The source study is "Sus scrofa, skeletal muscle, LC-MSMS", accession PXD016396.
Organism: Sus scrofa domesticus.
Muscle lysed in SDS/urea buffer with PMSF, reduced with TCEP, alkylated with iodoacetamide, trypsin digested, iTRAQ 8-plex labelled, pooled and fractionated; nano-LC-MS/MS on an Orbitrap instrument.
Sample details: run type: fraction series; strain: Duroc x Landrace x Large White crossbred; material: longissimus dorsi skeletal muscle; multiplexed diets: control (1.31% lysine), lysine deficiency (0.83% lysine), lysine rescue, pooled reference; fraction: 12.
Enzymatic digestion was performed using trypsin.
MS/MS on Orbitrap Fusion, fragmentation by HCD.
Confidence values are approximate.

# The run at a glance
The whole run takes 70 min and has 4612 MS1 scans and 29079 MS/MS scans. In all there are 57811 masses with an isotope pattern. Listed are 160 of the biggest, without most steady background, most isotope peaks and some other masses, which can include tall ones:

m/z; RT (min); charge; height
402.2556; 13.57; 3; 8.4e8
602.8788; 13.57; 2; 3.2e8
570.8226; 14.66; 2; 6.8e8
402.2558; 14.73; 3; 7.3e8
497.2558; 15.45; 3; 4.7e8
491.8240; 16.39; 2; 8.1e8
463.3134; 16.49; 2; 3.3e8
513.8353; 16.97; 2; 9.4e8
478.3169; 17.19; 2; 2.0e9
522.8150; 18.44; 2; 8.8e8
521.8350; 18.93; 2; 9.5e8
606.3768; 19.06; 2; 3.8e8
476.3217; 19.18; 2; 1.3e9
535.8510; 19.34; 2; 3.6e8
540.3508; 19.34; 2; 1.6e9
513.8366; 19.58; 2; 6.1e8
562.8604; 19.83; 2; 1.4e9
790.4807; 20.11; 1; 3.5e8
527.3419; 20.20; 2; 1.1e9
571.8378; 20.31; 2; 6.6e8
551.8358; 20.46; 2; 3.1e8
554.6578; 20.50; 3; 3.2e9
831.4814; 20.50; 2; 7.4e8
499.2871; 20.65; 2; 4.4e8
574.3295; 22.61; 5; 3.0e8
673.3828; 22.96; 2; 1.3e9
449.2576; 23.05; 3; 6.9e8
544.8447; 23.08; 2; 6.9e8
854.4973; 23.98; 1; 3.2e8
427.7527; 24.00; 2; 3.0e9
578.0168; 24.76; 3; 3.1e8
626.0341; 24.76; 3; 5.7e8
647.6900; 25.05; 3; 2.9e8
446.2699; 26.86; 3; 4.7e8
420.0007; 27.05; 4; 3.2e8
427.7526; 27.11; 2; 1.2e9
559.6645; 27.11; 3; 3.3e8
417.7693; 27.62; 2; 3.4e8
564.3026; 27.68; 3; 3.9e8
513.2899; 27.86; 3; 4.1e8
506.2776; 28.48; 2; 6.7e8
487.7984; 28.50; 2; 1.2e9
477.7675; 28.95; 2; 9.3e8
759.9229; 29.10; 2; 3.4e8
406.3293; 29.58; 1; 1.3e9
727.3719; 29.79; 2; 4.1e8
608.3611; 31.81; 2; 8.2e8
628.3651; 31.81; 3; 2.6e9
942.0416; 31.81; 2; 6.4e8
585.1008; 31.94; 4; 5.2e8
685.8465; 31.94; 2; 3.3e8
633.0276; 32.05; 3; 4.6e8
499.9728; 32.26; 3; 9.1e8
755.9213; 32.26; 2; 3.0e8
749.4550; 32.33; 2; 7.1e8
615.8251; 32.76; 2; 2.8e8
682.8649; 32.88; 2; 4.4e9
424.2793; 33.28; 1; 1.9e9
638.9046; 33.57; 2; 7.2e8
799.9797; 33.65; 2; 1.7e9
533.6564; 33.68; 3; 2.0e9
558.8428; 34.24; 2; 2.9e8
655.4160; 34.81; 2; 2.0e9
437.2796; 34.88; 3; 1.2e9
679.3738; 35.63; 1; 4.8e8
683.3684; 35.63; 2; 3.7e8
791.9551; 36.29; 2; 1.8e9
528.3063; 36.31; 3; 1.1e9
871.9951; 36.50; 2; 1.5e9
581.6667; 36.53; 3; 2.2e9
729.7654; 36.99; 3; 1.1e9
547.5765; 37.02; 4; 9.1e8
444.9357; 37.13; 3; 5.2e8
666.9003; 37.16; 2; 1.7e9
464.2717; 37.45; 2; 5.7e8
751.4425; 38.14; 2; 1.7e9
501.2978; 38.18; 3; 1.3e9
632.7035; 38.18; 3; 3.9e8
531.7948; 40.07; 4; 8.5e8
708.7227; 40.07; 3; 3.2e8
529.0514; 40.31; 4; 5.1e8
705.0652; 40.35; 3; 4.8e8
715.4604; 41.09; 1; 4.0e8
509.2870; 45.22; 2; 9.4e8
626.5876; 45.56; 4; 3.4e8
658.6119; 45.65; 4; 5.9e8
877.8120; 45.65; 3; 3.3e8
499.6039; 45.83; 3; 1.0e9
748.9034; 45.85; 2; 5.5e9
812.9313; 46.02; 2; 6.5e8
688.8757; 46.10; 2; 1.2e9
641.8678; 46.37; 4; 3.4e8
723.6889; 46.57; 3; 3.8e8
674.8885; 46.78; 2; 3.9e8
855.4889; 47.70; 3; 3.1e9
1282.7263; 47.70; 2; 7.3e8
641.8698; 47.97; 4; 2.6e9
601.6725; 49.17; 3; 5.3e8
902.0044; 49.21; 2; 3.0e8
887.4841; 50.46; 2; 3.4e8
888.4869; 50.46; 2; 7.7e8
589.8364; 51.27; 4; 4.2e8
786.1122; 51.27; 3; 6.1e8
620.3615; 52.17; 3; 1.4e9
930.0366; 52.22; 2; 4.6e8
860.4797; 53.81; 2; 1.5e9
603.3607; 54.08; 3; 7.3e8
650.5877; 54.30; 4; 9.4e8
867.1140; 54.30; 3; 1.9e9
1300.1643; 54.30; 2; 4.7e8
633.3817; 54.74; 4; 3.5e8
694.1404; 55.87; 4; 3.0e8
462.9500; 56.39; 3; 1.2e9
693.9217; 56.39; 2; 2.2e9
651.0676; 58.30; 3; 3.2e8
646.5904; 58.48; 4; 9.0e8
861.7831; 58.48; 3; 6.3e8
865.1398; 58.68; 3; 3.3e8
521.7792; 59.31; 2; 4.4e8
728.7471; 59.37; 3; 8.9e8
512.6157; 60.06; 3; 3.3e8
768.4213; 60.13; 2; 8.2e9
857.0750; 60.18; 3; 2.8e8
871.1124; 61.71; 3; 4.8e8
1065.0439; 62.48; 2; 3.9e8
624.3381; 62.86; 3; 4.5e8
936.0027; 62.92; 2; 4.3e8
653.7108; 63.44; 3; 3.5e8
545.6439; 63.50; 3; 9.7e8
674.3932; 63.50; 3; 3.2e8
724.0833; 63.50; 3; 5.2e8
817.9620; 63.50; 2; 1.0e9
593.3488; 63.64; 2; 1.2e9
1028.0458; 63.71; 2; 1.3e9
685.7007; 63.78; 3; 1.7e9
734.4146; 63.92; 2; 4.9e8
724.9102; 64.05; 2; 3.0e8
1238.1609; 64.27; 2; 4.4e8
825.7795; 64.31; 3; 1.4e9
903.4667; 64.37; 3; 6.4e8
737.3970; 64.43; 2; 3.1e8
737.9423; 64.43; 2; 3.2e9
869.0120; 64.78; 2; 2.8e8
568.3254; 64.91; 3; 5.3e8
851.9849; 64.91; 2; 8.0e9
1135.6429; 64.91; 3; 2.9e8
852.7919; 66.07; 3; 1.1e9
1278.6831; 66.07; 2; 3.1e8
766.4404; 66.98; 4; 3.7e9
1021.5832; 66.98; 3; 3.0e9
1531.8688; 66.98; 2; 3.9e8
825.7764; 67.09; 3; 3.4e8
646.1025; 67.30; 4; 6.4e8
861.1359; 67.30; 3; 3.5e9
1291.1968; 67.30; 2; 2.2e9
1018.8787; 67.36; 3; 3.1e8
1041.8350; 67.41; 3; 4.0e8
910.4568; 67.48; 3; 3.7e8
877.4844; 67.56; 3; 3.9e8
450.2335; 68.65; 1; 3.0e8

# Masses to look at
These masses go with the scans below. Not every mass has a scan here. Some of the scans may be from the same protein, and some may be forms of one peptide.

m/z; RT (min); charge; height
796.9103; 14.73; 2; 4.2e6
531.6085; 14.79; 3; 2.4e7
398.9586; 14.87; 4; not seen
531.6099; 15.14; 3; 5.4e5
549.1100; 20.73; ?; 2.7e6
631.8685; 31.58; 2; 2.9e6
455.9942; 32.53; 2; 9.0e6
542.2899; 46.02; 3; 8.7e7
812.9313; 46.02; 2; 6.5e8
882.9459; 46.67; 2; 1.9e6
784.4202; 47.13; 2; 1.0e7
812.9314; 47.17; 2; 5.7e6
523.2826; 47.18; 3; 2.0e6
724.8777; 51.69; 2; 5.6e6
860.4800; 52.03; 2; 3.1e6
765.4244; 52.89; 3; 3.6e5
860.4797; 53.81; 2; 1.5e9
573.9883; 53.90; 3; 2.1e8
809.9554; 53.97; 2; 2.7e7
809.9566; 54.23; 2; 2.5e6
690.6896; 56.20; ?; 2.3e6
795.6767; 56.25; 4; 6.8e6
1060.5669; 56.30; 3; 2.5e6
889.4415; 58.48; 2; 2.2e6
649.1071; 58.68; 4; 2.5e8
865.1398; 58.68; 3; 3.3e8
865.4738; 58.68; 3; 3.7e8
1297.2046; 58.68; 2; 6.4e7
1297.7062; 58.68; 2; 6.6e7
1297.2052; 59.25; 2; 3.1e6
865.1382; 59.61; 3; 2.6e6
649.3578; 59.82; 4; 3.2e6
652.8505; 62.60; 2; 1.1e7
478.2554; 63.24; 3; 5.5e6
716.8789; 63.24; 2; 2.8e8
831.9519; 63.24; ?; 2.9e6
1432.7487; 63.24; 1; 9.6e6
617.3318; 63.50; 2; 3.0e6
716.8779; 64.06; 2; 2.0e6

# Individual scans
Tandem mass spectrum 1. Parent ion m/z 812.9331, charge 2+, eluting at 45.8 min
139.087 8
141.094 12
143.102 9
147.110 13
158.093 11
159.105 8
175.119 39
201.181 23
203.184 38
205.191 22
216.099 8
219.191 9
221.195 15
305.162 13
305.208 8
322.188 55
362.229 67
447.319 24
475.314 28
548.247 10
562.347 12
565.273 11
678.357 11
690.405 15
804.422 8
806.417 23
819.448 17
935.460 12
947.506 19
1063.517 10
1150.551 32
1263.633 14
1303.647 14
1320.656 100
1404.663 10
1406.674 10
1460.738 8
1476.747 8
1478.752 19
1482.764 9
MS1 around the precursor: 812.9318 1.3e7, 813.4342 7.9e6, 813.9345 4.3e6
Leading candidate: [iTRAQ8plex]-GLSQEQLNEFR
Match confidence: very high
Peaks accounted for:
ion	m/z
y1-NH3	158.09
y1	175.12
int SQ	216.10
y2-NH3	305.16
y2	322.19
b1	362.23
a2	447.32
b2	475.31
y4-NH3	548.25
b3	562.35
y4	565.27
y5	678.36
b4	690.41
prec-NH3^2	804.42
y6	806.42
b5	819.45
y7	935.46
b6	947.51
y8	1063.52
y9	1150.55
y10	1263.63

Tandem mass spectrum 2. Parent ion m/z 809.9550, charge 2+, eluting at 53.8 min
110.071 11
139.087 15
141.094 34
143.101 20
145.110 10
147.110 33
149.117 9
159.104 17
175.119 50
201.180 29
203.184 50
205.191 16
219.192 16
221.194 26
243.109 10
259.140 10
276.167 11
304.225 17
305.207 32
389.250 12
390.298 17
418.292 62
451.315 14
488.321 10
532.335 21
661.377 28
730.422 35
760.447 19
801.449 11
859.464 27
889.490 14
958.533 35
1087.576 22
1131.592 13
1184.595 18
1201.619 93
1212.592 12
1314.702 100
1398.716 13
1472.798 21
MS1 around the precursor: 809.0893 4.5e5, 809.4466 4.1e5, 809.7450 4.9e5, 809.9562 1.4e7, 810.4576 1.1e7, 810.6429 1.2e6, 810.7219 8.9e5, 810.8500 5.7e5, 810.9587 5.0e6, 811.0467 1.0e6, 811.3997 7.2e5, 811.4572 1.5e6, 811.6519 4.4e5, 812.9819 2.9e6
Leading candidate: [iTRAQ8plex]-INEVENQVLTR
Match confidence: very high
Peaks accounted for:
ion	m/z
y1	175.12
int NQ	243.11
y2-NH3	259.14
y2	276.17
y3	389.25
a1	390.30
b1	418.29
y4	488.32
b2	532.34
b3	661.38
y6	730.42
b4	760.45
prec-NH3^2	801.45
y7	859.46
b5	889.49
y8	958.53
y9	1087.58
b7	1131.59
y10-NH3	1184.60
y10	1201.62

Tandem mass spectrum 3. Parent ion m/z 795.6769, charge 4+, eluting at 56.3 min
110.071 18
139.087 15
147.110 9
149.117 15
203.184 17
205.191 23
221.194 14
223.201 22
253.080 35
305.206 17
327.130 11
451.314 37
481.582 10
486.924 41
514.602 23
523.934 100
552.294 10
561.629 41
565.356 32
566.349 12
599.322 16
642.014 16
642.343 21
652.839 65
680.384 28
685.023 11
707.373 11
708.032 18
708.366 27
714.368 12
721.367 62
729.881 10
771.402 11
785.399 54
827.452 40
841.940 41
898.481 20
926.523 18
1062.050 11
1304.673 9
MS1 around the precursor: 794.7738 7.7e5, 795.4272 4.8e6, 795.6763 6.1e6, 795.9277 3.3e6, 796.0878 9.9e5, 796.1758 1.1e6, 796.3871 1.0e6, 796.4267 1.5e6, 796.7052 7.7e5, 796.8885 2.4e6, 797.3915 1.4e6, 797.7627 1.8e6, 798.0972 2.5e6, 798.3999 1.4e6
Leading candidate: [iTRAQ8plex]-SNIDRLEGDHQLLQESLVFDNK[iTRAQ8plex] selected as M+1
Match confidence: very high
Peaks accounted for:
ion	m/z
imm H	110.07
y1	451.31
b11^3	523.93
b12^3	561.63
y2	565.36
b13^3	599.32
b14^3	642.01
b14^3 iso1	642.34
b9^2	652.84
y3	680.38
b15^3	685.02
b10^2	721.37
b11^2	785.40
y4	827.45
b12^2	841.94
b13^2	898.48
y5	926.52
b9	1304.67

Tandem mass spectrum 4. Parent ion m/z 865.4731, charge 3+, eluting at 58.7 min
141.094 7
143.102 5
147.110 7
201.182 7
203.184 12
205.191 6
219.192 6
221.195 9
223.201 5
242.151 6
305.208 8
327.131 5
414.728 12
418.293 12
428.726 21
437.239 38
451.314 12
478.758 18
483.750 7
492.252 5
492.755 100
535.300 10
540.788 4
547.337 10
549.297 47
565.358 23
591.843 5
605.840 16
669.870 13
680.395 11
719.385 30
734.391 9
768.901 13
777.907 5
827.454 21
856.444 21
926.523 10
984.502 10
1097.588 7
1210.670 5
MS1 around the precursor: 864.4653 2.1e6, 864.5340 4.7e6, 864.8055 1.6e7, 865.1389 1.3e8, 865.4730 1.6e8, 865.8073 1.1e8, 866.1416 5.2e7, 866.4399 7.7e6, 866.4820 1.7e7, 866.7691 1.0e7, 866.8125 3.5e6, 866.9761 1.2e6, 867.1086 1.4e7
Leading candidate: [iTRAQ8plex]-LEGDHQLLQESLVFDNK[iTRAQ8plex] selected as M+1
Match confidence: very high
Peaks accounted for:
ion	m/z
int QL	242.15
b1	418.29
b5^2	428.73
y1	451.31
b6-H2O^2	483.75
b6^2	492.76
b7-NH3^2	540.79
b2	547.34
b7^2	549.30
y2	565.36
b8^2	605.84
b9^2	669.87
b4	719.39
b10^2	734.39
b11-H2O^2	768.90
b11^2	777.91
y4	827.45
b5	856.44
y5	926.52
b6	984.50
b7	1097.59
b8	1210.67

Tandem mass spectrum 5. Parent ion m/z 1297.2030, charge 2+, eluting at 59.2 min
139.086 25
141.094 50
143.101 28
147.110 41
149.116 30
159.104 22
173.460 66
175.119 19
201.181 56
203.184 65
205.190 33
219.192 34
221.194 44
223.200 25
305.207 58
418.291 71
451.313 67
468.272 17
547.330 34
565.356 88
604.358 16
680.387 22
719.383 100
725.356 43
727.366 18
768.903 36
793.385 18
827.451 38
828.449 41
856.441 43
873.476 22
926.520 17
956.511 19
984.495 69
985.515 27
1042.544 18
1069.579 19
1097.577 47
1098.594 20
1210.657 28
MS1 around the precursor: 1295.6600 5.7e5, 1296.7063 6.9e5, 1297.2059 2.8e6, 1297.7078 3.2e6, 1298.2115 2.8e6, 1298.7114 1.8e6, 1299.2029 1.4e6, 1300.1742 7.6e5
Leading candidate: [iTRAQ8plex]-LEGDHQLLQESLVFDNK[iTRAQ8plex]
Match confidence: very high
Peaks accounted for:
ion	m/z
intact tag	305.21
b1	418.29
y1	451.31
b2	547.33
y2	565.36
b3	604.36
y3	680.39
b4	719.38
b11-H2O^2	768.90
y4	827.45
a5	828.45
b5	856.44
y5	926.52
b6	984.50
a7	1069.58
b7	1097.58
b8	1210.66

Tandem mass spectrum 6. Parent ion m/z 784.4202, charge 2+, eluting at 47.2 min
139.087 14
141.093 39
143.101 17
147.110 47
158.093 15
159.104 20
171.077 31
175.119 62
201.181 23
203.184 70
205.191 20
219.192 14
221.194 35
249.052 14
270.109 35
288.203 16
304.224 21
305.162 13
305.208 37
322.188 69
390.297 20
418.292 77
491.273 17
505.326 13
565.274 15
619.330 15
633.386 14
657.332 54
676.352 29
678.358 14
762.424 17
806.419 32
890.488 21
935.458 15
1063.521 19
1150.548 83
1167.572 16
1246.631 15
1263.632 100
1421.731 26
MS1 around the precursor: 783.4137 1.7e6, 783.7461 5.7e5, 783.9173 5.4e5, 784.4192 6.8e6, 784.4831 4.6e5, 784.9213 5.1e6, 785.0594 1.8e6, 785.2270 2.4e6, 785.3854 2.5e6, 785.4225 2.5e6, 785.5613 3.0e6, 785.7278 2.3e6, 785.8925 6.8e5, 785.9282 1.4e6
Relative to scan 1, the neutral mass is about 57.03 Da lighter. Shared peaks include that scan's y1, y2, y4, y5, y6, y7, y8 and y9. Shifted by that mass: that scan's b2 to 418.29 (b1 here), b3 to 505.33 (b2 here), b4 to 633.39 (b3 here), b5 to 762.42 (b4 here), b6 to 890.49 (b5 here).
Leading candidate: [iTRAQ8plex]-LSQEQLNEFR
Match confidence: very high
Peaks accounted for:
ion	m/z
y1-NH3	158.09
y1	175.12
y2-NH3	305.16
y2	322.19
a1	390.30
b1	418.29
b2	505.33
y4	565.27
b3	633.39
y5	678.36
b4	762.42
y6	806.42
b5	890.49
y7	935.46
y8	1063.52
y9	1150.55

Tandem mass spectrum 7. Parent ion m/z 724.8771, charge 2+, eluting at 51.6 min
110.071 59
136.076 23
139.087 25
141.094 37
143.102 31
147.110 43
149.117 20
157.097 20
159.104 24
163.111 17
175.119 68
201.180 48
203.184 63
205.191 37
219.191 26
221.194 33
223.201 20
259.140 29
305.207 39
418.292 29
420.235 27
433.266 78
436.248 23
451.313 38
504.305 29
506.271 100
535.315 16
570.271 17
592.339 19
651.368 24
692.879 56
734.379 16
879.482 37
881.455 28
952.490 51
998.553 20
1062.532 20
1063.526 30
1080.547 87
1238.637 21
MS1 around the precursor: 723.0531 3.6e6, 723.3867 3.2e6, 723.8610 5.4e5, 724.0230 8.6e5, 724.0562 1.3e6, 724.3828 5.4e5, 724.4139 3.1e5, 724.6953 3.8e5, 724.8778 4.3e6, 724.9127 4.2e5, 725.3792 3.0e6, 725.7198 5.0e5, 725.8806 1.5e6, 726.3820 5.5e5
Leading candidate: [iTRAQ8plex]-QAFIDFM[Oxidation]TR
Match confidence: very high
Peaks accounted for:
ion	m/z
y1	175.12
y2-NH3	259.14
b1	433.27
b2	504.31
y4-CH4SO	506.27
y4	570.27
b3	651.37
prec-CH4SO^2	692.88
y6-CH4SO	734.38
b5	879.48

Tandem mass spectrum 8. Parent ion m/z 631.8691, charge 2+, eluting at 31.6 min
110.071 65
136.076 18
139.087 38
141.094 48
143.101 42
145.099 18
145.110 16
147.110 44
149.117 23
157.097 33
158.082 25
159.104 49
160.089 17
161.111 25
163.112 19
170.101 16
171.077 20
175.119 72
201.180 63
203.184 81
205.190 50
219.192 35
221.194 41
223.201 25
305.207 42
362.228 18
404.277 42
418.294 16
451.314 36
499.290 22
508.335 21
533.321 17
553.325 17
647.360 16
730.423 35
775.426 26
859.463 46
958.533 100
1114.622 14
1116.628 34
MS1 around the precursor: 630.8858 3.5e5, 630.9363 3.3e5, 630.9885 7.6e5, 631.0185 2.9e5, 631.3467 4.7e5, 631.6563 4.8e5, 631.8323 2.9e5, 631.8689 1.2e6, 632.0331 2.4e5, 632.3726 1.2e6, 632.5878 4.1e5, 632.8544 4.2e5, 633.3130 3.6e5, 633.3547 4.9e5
Compared with scan 2, the neutral mass is about 356.17 Da lighter. Recurring here: that scan's y1, y6 and y7. Shifted by that mass: that scan's b4 to 404.28 (b1 here), b5 to 533.32 (b2 here), b7 to 775.43 (b4 here).
Leading candidate: [iTRAQ8plex]-VENQVLTR
Match confidence: very high
Peaks accounted for:
ion	m/z
y1	175.12
b1	404.28
b2	533.32
b3	647.36
y6	730.42
b4	775.43
y7	859.46

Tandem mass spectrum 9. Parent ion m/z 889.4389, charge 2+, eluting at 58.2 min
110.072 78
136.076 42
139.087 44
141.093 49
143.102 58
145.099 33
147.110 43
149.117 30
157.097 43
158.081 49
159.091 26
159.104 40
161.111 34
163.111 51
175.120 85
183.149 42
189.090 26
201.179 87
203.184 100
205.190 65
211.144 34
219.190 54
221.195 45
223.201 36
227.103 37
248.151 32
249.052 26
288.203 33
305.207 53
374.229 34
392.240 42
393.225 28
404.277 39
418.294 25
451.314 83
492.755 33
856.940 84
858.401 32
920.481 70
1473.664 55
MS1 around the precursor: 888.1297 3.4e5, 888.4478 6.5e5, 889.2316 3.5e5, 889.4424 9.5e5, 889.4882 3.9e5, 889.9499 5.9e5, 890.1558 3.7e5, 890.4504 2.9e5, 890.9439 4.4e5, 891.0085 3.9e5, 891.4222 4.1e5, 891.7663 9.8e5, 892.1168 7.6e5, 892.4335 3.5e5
Leading candidate: [iTRAQ8plex]-SMGYDLGEVEFAR
Match confidence: moderate
Peaks accounted for:
ion	m/z
imm Y	136.08
y1	175.12
b1	392.24
y3	393.23
b5	858.40
y8	920.48

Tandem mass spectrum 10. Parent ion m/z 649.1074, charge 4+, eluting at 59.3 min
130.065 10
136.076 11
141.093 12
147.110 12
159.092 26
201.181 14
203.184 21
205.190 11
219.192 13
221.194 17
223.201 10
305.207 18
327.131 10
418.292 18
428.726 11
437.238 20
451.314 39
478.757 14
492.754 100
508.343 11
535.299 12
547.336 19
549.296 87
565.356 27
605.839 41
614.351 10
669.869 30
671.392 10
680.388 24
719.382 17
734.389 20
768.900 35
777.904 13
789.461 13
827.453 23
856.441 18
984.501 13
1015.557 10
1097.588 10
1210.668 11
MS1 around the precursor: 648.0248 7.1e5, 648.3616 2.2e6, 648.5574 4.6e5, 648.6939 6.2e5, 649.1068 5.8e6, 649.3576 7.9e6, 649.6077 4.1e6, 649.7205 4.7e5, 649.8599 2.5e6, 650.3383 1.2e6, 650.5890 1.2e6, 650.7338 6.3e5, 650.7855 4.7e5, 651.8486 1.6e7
The same neutral mass as scan 5, in a different charge state and at about the same time. The peaks in common include that scan's b5, b6, b7, b8, y1, y2, y3 and y4.
Leading candidate: [iTRAQ8plex]-LEGDHQLLQESLVFDNK[iTRAQ8plex]
Match confidence: very high
Peaks accounted for:
ion	m/z
b1	418.29
b5^2	428.73
y1	451.31
b6^2	492.75
b2	547.34
b7^2	549.30
y2	565.36
b8^2	605.84
b9^2	669.87
y3	680.39
b4	719.38
b10^2	734.39
b11-H2O^2	768.90
b11^2	777.90
y4	827.45
b5	856.44
b6	984.50
b7	1097.59
b8	1210.67

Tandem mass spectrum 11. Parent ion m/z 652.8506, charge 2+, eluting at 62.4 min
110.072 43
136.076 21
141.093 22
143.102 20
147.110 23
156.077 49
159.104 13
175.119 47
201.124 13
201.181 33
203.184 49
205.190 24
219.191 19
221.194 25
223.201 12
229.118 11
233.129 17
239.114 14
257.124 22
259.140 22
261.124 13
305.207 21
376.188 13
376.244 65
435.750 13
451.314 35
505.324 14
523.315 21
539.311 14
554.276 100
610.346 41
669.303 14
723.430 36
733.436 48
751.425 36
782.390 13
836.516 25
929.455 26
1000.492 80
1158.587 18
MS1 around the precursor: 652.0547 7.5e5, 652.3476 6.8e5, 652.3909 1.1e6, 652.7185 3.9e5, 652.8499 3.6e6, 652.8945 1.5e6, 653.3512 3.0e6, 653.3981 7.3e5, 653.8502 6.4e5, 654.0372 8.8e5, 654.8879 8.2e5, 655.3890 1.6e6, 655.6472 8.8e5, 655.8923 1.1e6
Leading candidate: [iTRAQ8plex]-AFIDFMTR
Match confidence: very high
Peaks accounted for:
ion	m/z
y1	175.12
y2-NH3	259.14
int FID	376.19
b1	376.24
b2	523.32
y4	554.28
y5	669.30
a4	723.43
b4	751.43
y6	782.39
y7	929.46

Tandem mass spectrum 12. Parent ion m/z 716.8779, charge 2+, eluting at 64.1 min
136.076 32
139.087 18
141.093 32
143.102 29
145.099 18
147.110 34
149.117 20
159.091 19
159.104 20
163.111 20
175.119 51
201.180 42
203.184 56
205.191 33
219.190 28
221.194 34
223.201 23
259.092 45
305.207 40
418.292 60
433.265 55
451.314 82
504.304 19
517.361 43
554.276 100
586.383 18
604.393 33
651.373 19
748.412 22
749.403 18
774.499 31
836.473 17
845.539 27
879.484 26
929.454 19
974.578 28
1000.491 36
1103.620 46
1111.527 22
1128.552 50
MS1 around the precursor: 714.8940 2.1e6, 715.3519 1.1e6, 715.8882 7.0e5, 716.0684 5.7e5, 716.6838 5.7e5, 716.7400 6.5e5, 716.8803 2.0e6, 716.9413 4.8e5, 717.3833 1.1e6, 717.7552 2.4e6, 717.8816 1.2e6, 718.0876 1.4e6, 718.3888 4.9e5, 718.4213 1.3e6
Against scan 7, this peptide measures about 16.00 Da lighter. Shared peaks include that scan's b1, b2, b3, b5 and y1. Shifted by that mass: scan 7's y4 to 554.28.
Leading candidate: [iTRAQ8plex]-QAFIDFMTR
Match confidence: very high
Peaks accounted for:
ion	m/z
y1	175.12
b1	433.27
b2	504.30
y4	554.28
b3	651.37
b5	879.48
y7	929.45
y8	1000.49

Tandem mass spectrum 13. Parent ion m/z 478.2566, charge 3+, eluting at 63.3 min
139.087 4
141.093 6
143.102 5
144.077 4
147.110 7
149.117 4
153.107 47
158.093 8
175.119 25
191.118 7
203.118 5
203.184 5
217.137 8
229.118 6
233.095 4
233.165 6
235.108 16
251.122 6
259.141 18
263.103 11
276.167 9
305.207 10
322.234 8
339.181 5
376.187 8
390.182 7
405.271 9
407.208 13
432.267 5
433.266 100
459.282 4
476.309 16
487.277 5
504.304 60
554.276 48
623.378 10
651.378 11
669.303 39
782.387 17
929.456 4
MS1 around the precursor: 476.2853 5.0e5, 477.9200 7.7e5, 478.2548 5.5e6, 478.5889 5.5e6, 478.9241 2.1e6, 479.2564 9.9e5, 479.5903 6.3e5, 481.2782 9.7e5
Same neutral mass as scan 12, at another charge. Recurring here: that scan's b2, b3, y1, y4 and y7.
Leading candidate: [iTRAQ8plex]-QAFIDFMTR
Match confidence: very high
Peaks accounted for:
ion	m/z
y1-NH3	158.09
y1	175.12
int ID	229.12
int MT	233.10
int DF-CO	235.11
y2-NH3	259.14
int DF	263.10
y2	276.17
int FID	376.19
y3-NH3	390.18
y3	407.21
a2	476.31
b2-NH3	487.28
b2	504.30
y4	554.28
a3	623.38
b3	651.38
y5	669.30
y6	782.39
y7	929.46

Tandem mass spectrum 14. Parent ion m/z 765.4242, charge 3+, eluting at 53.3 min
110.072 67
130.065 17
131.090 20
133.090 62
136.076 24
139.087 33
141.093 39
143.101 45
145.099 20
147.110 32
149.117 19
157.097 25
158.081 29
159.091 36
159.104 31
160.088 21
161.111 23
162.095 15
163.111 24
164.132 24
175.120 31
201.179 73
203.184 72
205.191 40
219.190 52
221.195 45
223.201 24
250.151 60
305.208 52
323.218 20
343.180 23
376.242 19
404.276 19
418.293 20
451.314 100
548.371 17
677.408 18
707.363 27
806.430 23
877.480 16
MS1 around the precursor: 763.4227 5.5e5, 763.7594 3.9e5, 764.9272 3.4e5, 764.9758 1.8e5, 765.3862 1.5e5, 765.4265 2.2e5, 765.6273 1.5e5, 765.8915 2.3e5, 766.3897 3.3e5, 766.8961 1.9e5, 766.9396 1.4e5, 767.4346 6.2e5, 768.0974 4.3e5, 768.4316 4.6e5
Leading candidate: [iTRAQ8plex]-ASDGVRTQPPRPQVSAPAR
Match confidence: very low
Could also be: [iTRAQ8plex]-DHQLLQESLVFDNK[iTRAQ8plex] (very low)
Peaks accounted for (first sequence):
ion	m/z
y1	175.12

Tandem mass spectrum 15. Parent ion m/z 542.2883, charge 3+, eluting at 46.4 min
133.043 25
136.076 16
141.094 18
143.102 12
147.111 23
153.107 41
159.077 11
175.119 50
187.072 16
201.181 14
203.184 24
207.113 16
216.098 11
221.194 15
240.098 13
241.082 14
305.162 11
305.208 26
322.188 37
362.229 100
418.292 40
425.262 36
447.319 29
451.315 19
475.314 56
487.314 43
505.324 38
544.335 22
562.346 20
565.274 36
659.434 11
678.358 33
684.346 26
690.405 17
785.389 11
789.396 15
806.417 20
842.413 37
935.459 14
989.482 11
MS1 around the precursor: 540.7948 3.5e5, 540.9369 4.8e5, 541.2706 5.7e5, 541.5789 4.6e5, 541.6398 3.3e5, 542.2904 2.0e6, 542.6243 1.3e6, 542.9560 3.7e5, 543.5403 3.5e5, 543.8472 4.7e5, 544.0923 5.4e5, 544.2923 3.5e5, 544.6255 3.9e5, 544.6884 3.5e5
The same neutral mass as scan 1, at another charge. The peaks in common include that scan's b3, b4, y1, y2, y4, y5, y6 and y7.
Leading candidate: [iTRAQ8plex]-GLSQEQLNEFR
Match confidence: very high
Peaks accounted for:
ion	m/z
y1	175.12
int SQ	216.10
y2-NH3	305.16
y2	322.19
a2	447.32
b2	475.31
b3-H2O	544.34
b3	562.35
y4	565.27
y5	678.36
b4	690.41
y6-NH3	789.40
y6	806.42
y7	935.46

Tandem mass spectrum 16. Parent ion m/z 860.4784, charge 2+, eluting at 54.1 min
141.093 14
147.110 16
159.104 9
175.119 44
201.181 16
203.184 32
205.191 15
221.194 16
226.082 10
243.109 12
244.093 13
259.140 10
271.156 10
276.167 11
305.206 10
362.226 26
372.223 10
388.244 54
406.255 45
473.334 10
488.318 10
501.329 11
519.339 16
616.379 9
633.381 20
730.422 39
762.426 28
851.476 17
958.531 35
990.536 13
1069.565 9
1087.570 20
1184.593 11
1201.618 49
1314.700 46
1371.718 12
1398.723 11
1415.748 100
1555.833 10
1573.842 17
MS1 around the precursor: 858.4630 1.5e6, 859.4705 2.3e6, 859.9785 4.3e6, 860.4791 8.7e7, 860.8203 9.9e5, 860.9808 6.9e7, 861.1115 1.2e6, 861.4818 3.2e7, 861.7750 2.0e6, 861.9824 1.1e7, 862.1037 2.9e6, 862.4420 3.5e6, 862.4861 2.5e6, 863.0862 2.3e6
Compared with scan 2, this peptide measures about 101.05 Da heavier. Shared peaks include that scan's y1, y2, y4, y6, y8, y9 and y10. Shifted by that mass: that scan's b1 to 519.34 (b2 here), b2 to 633.38 (b3 here), b3 to 762.43 (b4 here), b5 to 990.54 (b6 here).
Leading candidate: [iTRAQ8plex]-TINEVENQVLTR
Match confidence: very high
Peaks accounted for:
ion	m/z
y1	175.12
int NE-H2O	226.08
int NQ	243.11
int NE	244.09
y2-NH3	259.14
y2	276.17
y3-NH3	372.22
b1	406.26
y4	488.32
b2-H2O	501.33
b2	519.34
y5	616.38
b3	633.38
y6	730.42
b4	762.43
prec-H2O^2	851.48
y8	958.53
b6	990.54
y9-H2O	1069.57
y9	1087.57
y10-NH3	1184.59
y10	1201.62
y11	1314.70

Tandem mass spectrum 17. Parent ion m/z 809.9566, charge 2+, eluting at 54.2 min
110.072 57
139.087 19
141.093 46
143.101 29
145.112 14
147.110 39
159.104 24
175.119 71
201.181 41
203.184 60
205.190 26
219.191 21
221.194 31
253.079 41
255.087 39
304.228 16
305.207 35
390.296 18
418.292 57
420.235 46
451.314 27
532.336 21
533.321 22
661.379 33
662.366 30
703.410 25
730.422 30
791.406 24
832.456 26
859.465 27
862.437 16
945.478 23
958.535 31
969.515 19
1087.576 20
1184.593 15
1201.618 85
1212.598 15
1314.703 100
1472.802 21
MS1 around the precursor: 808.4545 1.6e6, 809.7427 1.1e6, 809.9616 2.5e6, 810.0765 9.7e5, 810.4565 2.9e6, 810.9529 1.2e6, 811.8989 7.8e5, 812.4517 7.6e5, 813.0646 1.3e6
Same precursor as scan 2 and at about the same time. Recurring here: scan 2's b2, b3, y1, y6, y7, y8, y9 and y10.
Leading candidate: [iTRAQ8plex]-INEVENQVLTR
Match confidence: very high
Peaks accounted for:
ion	m/z
y1	175.12
b2	532.34
b3	661.38
y6	730.42
y7	859.47
y8	958.54
y9	1087.58
y10-NH3	1184.59
y10	1201.62

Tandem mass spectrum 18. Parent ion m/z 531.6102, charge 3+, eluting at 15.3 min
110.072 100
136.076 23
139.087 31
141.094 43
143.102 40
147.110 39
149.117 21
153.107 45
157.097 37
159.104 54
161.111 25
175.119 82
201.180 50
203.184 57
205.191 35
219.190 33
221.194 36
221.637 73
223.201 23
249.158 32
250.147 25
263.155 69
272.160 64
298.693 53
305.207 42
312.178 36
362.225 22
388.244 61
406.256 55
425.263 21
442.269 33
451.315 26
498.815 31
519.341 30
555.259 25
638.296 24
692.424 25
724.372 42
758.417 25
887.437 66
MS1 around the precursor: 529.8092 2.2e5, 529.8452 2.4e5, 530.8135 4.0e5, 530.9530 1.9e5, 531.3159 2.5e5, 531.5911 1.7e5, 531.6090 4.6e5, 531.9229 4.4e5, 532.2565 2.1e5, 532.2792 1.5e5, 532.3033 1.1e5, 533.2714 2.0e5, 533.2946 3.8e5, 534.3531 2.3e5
Leading candidate: [iTRAQ8plex]-HTVYSM[Oxidation]EHIR
Match confidence: high
Peaks accounted for:
ion	m/z
imm H	110.07
imm Y	136.08
y1	175.12
b1^2	221.64
b2-H2O^2	263.16
b2^2	272.16
y3	425.26
b1	442.27
y6-CH4SO	724.37
y7-CH4SO	887.44

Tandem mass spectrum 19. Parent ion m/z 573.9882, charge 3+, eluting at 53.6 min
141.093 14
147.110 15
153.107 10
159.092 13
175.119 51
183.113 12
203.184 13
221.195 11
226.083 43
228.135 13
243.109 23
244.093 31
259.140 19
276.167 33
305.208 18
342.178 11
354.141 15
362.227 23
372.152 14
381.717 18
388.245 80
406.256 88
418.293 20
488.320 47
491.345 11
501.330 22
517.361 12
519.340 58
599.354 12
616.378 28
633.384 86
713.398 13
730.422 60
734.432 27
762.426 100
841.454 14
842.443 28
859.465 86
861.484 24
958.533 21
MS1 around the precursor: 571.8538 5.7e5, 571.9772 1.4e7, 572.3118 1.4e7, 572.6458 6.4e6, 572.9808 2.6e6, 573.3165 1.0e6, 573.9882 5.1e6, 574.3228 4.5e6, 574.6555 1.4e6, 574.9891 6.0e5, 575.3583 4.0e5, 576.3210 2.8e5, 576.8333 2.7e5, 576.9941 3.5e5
The same neutral mass as scan 16, in a different charge state and at about the same time. Recurring here: that scan's b3, b4, y1, y2, y4, y5, y6 and y8.
Leading candidate: [iTRAQ8plex]-TINEVENQVLTR
Match confidence: very high
Peaks accounted for:
ion	m/z
y1	175.12
int NE-H2O	226.08
int IN	228.14
int NQ	243.11
int NE	244.09
y2-NH3	259.14
y2	276.17
int NQV	342.18
int ENQ-H2O	354.14
int ENQ	372.15
y4	488.32
a2	491.35
b2-H2O	501.33
b2	519.34
y5-NH3	599.35
y5	616.38
b3	633.38
y6-NH3	713.40
y6	730.42
a4	734.43
b4	762.43
y7-H2O	841.45
y7-NH3	842.44
y7	859.47
y8	958.53

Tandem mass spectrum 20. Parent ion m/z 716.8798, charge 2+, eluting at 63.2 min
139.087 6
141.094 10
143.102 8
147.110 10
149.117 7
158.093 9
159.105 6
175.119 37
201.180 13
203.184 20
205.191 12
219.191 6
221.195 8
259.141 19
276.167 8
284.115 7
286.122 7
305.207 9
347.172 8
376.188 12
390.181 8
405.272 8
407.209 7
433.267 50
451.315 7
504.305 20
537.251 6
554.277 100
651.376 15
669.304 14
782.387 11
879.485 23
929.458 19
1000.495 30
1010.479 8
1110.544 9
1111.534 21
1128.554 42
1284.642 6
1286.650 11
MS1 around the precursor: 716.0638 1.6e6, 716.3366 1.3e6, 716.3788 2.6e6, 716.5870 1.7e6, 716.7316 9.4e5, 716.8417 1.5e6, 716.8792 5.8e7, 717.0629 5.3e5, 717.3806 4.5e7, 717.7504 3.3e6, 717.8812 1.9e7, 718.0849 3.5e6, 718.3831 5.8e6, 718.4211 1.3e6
The same neutral mass as scan 13, in a different charge state and at about the same time. The peaks in common include that scan's b3, y1, y2, y3, y4, y5, y6 and y7.
Leading candidate: [iTRAQ8plex]-QAFIDFMTR
Match confidence: very high
Peaks accounted for:
ion	m/z
y1-NH3	158.09
y1	175.12
y2-NH3	259.14
y2	276.17
int FID	376.19
y3-NH3	390.18
y3	407.21
b2	504.31
y4-NH3	537.25
y4	554.28
b3	651.38
y5	669.30
y6	782.39
b5	879.49
y7	929.46
y8	1000.50

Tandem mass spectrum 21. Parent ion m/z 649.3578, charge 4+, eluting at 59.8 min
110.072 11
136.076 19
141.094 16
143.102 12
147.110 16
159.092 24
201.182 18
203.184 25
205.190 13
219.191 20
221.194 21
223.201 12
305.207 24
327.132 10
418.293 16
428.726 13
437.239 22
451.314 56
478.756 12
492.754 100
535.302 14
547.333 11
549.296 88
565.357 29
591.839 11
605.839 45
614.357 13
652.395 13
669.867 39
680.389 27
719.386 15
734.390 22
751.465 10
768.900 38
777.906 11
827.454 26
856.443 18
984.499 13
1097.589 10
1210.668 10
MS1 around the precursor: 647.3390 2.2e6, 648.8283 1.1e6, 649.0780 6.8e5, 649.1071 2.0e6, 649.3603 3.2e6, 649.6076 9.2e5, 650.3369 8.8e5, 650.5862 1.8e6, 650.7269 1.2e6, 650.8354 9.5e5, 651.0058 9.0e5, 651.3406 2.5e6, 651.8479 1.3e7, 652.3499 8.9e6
Leading candidate: [iTRAQ8plex]-LEGDHQLLQESLVFDNK[iTRAQ8plex] selected as M+1
Match confidence: very high
Peaks accounted for:
ion	m/z
imm H	110.07
b1	418.29
b5^2	428.73
y1	451.31
b6^2	492.75
b2	547.33
b7^2	549.30
y2	565.36
b8^2	605.84
b9^2	669.87
y3	680.39
b4	719.39
b10^2	734.39
b11-H2O^2	768.90
b11^2	777.91
y4	827.45
b5	856.44
b6	984.50
b7	1097.59
b8	1210.67

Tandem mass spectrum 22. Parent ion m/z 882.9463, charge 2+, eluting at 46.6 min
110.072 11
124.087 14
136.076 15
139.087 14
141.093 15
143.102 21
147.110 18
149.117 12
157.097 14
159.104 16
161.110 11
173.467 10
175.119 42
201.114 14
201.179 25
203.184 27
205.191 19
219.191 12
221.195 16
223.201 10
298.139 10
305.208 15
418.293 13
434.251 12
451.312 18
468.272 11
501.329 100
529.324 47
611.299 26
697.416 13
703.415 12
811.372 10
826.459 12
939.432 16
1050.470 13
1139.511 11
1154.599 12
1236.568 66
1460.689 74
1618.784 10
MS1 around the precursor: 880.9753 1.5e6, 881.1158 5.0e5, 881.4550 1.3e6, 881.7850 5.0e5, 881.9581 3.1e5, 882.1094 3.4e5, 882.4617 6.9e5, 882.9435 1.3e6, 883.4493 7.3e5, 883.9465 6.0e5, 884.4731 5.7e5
Leading candidate: [iTRAQ8plex]-E[Dehydrated]LPAEQAEYC[Carbamidomethyl]IR
Match confidence: low
Peaks accounted for:
ion	m/z
imm Y	136.08
y1	175.12
int PAE	298.14
a2	501.33
b2	529.32
y4	611.30
b4	697.42
y6	811.37
b5	826.46
y7	939.43
y8-H2O	1050.47
y9	1139.51
b8	1154.60
y10	1236.57
b10-NH3	1460.69

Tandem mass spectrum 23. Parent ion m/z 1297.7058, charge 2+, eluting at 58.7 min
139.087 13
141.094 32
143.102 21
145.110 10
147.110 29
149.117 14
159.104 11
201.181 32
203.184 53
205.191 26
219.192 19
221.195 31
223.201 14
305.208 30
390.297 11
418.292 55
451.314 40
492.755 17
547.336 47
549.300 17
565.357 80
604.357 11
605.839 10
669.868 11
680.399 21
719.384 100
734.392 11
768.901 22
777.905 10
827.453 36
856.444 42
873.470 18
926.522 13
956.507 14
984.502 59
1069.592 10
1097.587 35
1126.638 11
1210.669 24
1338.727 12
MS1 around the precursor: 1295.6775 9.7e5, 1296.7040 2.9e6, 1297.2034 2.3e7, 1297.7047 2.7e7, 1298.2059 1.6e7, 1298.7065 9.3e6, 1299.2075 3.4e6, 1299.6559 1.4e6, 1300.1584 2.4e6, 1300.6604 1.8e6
Leading candidate: [iTRAQ8plex]-LEGDHQLLQESLVFDNK[iTRAQ8plex] selected as M+1
Match confidence: very high
Peaks accounted for:
ion	m/z
a1	390.30
b1	418.29
y1	451.31
b2	547.34
y2	565.36
b3	604.36
b8^2	605.84
b9^2	669.87
b4	719.38
b10^2	734.39
b11-H2O^2	768.90
b11^2	777.91
y4	827.45
b5	856.44
y5	926.52
a6	956.51
b6	984.50
a7	1069.59
b7	1097.59
y7	1126.64
b8	1210.67
b9	1338.73

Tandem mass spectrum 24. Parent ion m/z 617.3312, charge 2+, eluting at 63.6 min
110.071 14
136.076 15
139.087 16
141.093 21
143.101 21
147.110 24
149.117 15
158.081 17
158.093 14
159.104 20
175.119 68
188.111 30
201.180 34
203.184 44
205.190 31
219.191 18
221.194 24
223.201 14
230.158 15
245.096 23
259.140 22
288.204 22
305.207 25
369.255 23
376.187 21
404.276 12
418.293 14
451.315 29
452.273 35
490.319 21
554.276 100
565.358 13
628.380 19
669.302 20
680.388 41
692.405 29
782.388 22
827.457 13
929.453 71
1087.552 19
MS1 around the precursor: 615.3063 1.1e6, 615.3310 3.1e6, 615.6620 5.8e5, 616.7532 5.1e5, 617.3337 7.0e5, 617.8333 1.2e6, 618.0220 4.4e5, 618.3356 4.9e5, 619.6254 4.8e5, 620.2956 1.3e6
Relative to scan 11, the neutral mass is about 71.04 Da lighter. Shared peaks include that scan's y1, y4, y5 and y6. Shifted by that mass: scan 11's b2 to 452.27 (b1 here), b4 to 680.39 (b3 here).
Leading candidate: [iTRAQ8plex]-FIDFMTR
Match confidence: very high
Peaks accounted for:
ion	m/z
y1-NH3	158.09
y1	175.12
y2-NH3	259.14
int IDF	376.19
b1	452.27
y4	554.28
b2	565.36
y5	669.30
b3	680.39
y6	782.39
b4	827.46

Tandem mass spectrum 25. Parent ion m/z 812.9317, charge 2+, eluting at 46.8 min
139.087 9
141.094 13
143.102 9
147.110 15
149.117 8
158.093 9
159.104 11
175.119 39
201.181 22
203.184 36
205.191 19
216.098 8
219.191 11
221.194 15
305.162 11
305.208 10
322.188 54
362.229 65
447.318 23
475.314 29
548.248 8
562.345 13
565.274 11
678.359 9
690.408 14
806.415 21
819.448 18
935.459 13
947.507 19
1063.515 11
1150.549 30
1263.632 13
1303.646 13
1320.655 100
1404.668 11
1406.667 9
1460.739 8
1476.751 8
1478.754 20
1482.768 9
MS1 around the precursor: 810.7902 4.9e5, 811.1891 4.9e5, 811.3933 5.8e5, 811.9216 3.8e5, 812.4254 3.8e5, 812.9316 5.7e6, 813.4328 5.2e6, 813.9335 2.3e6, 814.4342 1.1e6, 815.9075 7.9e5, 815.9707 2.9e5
The same precursor as scan 1. Recurring here: scan 1's y2, y4, y5, y6, y7, y8, y9 and y10.
Leading candidate: [iTRAQ8plex]-GLSQEQLNEFR
Match confidence: very high
Peaks accounted for:
ion	m/z
y1-NH3	158.09
y1	175.12
int SQ	216.10
y2-NH3	305.16
y2	322.19
b1	362.23
a2	447.32
b2	475.31
y4-NH3	548.25
b3	562.35
y4	565.27
y5	678.36
b4	690.41
y6	806.42
b5	819.45
y7	935.46
b6	947.51
y8	1063.52
y9	1150.55
y10	1263.63

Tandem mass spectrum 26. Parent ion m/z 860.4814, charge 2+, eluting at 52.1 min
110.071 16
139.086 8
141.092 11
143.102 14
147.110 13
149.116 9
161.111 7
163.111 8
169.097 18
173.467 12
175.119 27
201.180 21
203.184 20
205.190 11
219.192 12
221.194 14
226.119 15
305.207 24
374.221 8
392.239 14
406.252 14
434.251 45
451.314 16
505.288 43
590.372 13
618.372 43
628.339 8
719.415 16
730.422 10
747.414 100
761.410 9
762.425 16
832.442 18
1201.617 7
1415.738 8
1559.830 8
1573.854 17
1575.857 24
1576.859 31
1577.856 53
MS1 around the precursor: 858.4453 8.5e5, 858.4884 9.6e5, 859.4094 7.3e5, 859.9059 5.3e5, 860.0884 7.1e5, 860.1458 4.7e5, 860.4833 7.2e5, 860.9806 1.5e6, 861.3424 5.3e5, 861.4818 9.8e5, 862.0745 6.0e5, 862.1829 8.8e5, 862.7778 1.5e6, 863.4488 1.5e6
Same neutral mass as scan 19, in a different charge state, but 2 min earlier. Shared peaks include that scan's b4, y1 and y6.
Leading candidate: [iTRAQ8plex]-TINEVENQVLTR
Match confidence: high
Peaks accounted for:
ion	m/z
y1	175.12
y6	730.42
b4	762.43
y10	1201.62

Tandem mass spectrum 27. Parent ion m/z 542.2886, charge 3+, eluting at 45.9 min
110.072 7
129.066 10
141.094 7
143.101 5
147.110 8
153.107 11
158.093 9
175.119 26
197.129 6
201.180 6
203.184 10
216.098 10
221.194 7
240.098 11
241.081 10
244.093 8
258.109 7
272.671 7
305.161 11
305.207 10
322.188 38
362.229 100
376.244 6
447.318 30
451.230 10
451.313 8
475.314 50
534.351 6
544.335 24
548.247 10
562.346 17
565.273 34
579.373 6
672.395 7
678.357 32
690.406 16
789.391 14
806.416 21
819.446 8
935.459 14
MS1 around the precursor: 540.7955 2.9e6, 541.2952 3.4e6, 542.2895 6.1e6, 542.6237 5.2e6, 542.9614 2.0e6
The same precursor as scan 15. Recurring here: scan 15's b3, b4, y1, y2, y4, y5, y6 and y7.
Leading candidate: [iTRAQ8plex]-GLSQEQLNEFR
Match confidence: very high
Peaks accounted for:
ion	m/z
y1-NH3	158.09
y1	175.12
int SQ	216.10
int QE-H2O	240.10
int NE	244.09
int QE	258.11
y2-NH3	305.16
y2	322.19
a2	447.32
y3	451.23
b2	475.31
a3	534.35
b3-H2O	544.34
y4-NH3	548.25
b3	562.35
y4	565.27
b4-H2O	672.40
y5	678.36
b4	690.41
y6-NH3	789.39
y6	806.42
b5	819.45
y7	935.46

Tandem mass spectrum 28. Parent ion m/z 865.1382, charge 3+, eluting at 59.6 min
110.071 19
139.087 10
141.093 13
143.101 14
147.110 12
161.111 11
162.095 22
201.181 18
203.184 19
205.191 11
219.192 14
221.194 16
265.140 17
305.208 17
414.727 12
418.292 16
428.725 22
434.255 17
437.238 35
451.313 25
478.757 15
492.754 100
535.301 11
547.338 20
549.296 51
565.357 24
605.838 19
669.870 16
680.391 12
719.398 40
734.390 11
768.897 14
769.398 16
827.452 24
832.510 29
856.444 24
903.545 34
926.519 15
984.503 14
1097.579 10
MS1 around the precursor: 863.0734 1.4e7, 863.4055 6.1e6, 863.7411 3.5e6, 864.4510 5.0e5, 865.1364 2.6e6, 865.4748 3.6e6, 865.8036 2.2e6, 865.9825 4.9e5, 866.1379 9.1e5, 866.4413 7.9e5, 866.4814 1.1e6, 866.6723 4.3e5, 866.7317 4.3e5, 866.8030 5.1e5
Same neutral mass as scan 5, in a different charge state and at about the same time. Recurring here: that scan's b5, b6, b7, y1, y2, y3, y4 and y5.
Leading candidate: [iTRAQ8plex]-LEGDHQLLQESLVFDNK[iTRAQ8plex]
Match confidence: very high
Peaks accounted for:
ion	m/z
imm H	110.07
b1	418.29
b5^2	428.73
y1	451.31
b6^2	492.75
b2	547.34
b7^2	549.30
y2	565.36
b8^2	605.84
b9^2	669.87
y3	680.39
b10^2	734.39
b11-H2O^2	768.90
b11-NH3^2	769.40
y4	827.45
b5	856.44
y5	926.52
b6	984.50
b7	1097.58

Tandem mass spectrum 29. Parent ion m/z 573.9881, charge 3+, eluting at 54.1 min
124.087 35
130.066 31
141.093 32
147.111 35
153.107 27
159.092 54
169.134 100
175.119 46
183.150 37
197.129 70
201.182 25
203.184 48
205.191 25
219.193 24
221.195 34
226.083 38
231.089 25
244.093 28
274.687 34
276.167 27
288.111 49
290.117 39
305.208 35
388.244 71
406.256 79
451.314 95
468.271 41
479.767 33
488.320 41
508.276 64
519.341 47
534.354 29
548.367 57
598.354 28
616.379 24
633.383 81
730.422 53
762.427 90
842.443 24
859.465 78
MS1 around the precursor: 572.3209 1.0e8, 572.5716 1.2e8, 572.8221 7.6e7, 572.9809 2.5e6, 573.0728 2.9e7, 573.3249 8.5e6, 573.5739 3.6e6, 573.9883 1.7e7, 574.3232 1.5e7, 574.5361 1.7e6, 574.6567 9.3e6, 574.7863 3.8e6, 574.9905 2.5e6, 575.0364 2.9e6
The same neutral mass as scan 16, at another charge and at about the same time. Shared peaks include scan 16's b2, b3, b4, y1, y2, y4, y5 and y6.
Leading candidate: [iTRAQ8plex]-TINEVENQVLTR
Match confidence: very high
Peaks accounted for:
ion	m/z
y1	175.12
y2	276.17
b1	406.26
y8^2	479.77
y4	488.32
b2	519.34
y5	616.38
b3	633.38
y6	730.42
b4	762.43
y7-NH3	842.44
y7	859.47

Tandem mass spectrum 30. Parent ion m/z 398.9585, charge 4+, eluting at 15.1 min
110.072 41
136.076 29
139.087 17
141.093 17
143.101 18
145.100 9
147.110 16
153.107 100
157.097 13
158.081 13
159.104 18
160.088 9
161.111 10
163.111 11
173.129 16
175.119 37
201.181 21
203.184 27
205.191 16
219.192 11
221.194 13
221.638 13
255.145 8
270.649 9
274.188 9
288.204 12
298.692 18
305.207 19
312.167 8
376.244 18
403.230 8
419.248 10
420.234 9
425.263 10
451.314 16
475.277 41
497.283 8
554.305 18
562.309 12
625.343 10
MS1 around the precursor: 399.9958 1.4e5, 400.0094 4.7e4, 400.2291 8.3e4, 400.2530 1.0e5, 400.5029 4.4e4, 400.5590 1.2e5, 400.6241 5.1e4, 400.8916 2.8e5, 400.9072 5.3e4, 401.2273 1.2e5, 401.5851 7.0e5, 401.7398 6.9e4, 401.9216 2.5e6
The same neutral mass as scan 18, at another charge and at about the same time. The peaks in common include scan 18's b1^2, y1 and y3.
Leading candidate: [iTRAQ8plex]-HTVYSM[Oxidation]EHIR
Match confidence: very high
Peaks accounted for:
ion	m/z
imm H	110.07
imm Y	136.08
y1	175.12
b1^2	221.64
y2	288.20
b4^2	403.23
y3	425.26
y4	554.31

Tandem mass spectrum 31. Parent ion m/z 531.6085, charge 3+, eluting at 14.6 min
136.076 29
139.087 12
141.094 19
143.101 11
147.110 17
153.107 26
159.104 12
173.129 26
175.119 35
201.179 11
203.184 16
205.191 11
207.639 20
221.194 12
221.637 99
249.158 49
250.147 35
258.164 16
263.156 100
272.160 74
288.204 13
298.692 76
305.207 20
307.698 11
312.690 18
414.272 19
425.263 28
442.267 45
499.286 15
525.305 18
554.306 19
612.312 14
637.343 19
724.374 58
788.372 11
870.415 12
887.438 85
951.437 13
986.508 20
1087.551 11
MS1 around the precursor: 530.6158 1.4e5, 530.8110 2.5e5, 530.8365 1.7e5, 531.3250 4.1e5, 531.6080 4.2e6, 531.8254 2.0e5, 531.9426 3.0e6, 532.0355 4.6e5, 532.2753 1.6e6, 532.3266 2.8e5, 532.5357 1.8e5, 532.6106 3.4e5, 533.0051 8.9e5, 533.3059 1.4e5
The same neutral mass as scan 30, at another charge and at about the same time. Recurring here: scan 30's b1^2, y1, y2, y3 and y4.
Leading candidate: [iTRAQ8plex]-HTVYSM[Oxidation]EHIR
Match confidence: very high
Peaks accounted for:
ion	m/z
imm Y	136.08
y1	175.12
b1^2	221.64
b2-H2O^2	263.16
b2^2	272.16
y2	288.20
b3-H2O^2	312.69
y3	425.26
b1	442.27
b2-H2O	525.31
y4	554.31
y5-CH4SO	637.34
y6-CH4SO	724.37
y6	788.37
y7-CH4SO	887.44
y7	951.44
y8-CH4SO	986.51
y9-CH4SO	1087.55

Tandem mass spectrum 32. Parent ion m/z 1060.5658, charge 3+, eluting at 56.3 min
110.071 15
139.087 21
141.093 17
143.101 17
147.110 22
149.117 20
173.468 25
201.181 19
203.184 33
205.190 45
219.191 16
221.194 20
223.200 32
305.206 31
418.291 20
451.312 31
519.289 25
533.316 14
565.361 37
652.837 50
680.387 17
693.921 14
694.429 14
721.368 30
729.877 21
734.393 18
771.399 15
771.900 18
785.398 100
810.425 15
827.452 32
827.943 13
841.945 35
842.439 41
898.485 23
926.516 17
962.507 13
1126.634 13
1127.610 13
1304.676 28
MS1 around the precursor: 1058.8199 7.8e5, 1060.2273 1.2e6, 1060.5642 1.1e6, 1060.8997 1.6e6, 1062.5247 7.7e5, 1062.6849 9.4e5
Leading candidate: [iTRAQ8plex]-SNIDRLEGDHQLLQESLVFDNK[iTRAQ8plex] selected as M+1
Match confidence: very high
Peaks accounted for:
ion	m/z
imm H	110.07
y1	451.31
y2	565.36
b9^2	652.84
y3	680.39
b10^2	721.37
b4	734.39
b11^2	785.40
y4-NH3	810.43
y4	827.45
b12^2	841.95
b13^2	898.49
y5	926.52
b14^2	962.51
y7	1126.63
b9	1304.68

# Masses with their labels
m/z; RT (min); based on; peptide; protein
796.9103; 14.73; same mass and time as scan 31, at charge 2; [iTRAQ8plex]-HTVYSM[Oxidation]EHIR; ACTN3
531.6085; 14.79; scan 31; [iTRAQ8plex]-HTVYSM[Oxidation]EHIR; ACTN3
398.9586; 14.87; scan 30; [iTRAQ8plex]-HTVYSM[Oxidation]EHIR; ACTN3
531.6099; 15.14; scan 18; [iTRAQ8plex]-HTVYSM[Oxidation]EHIR; ACTN3
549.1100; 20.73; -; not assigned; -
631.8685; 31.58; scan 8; [iTRAQ8plex]-VENQVLTR; ACTN3
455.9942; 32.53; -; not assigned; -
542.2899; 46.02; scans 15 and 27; [iTRAQ8plex]-GLSQEQLNEFR; ACTN3
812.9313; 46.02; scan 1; [iTRAQ8plex]-GLSQEQLNEFR; ACTN3
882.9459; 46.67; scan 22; [iTRAQ8plex]-E[Dehydrated]LPAEQAEYC[Carbamidomethyl]IR (only a guess); ACTN3, if the peptide is right
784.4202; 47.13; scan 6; [iTRAQ8plex]-LSQEQLNEFR; ACTN3
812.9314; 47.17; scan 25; [iTRAQ8plex]-GLSQEQLNEFR; ACTN3
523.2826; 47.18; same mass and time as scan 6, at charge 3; [iTRAQ8plex]-LSQEQLNEFR; ACTN3
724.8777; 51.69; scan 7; [iTRAQ8plex]-QAFIDFM[Oxidation]TR; ACTN3
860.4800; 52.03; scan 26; [iTRAQ8plex]-TINEVENQVLTR; ACTN3
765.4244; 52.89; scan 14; [iTRAQ8plex]-ASDGVRTQPPRPQVSAPAR (only a guess); -
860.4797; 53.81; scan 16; [iTRAQ8plex]-TINEVENQVLTR; ACTN3
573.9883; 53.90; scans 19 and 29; [iTRAQ8plex]-TINEVENQVLTR; ACTN3
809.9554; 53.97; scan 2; [iTRAQ8plex]-INEVENQVLTR; ACTN3
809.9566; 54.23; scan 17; [iTRAQ8plex]-INEVENQVLTR; ACTN3
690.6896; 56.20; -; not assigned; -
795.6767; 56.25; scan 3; [iTRAQ8plex]-SNIDRLEGDHQLLQESLVFDNK[iTRAQ8plex] selected as M+1; ACTN3
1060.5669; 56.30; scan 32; [iTRAQ8plex]-SNIDRLEGDHQLLQESLVFDNK[iTRAQ8plex] selected as M+1; ACTN3
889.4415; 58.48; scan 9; [iTRAQ8plex]-SMGYDLGEVEFAR (uncertain); ACTN3, if the peptide is right
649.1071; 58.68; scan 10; [iTRAQ8plex]-LEGDHQLLQESLVFDNK[iTRAQ8plex]; ACTN3
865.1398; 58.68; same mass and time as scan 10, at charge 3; [iTRAQ8plex]-LEGDHQLLQESLVFDNK[iTRAQ8plex]; ACTN3
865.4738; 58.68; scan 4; [iTRAQ8plex]-LEGDHQLLQESLVFDNK[iTRAQ8plex] selected as M+1; ACTN3
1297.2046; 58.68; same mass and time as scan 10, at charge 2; [iTRAQ8plex]-LEGDHQLLQESLVFDNK[iTRAQ8plex]; ACTN3
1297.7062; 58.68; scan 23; [iTRAQ8plex]-LEGDHQLLQESLVFDNK[iTRAQ8plex] selected as M+1; ACTN3
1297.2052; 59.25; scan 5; [iTRAQ8plex]-LEGDHQLLQESLVFDNK[iTRAQ8plex]; ACTN3
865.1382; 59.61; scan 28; [iTRAQ8plex]-LEGDHQLLQESLVFDNK[iTRAQ8plex]; ACTN3
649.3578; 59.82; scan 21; [iTRAQ8plex]-LEGDHQLLQESLVFDNK[iTRAQ8plex] selected as M+1; ACTN3
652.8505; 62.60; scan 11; [iTRAQ8plex]-AFIDFMTR; ACTN3
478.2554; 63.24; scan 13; [iTRAQ8plex]-QAFIDFMTR; ACTN3
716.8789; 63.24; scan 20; [iTRAQ8plex]-QAFIDFMTR; ACTN3
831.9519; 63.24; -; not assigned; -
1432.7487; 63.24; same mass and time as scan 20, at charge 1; [iTRAQ8plex]-QAFIDFMTR; ACTN3
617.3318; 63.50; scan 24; [iTRAQ8plex]-FIDFMTR; ACTN3
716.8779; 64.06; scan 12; [iTRAQ8plex]-QAFIDFMTR; ACTN3

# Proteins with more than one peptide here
- Scans 1, 2, 3, 4, 5, 6, 7, 8, 10, 11, 12, 13, 15, 16, 17, 18, 19, 20, 21, 23, 24, 25, 26, 27, 28, 29, 30, 31 and 32: 11 peptides of Actinin alpha 3 (ACTN3, A0A5G2QU26). These scans cover residues 700-731, 744-755, 759-769 and 851-859 of its 933 residues. Scans 9 and 22 may belong here too.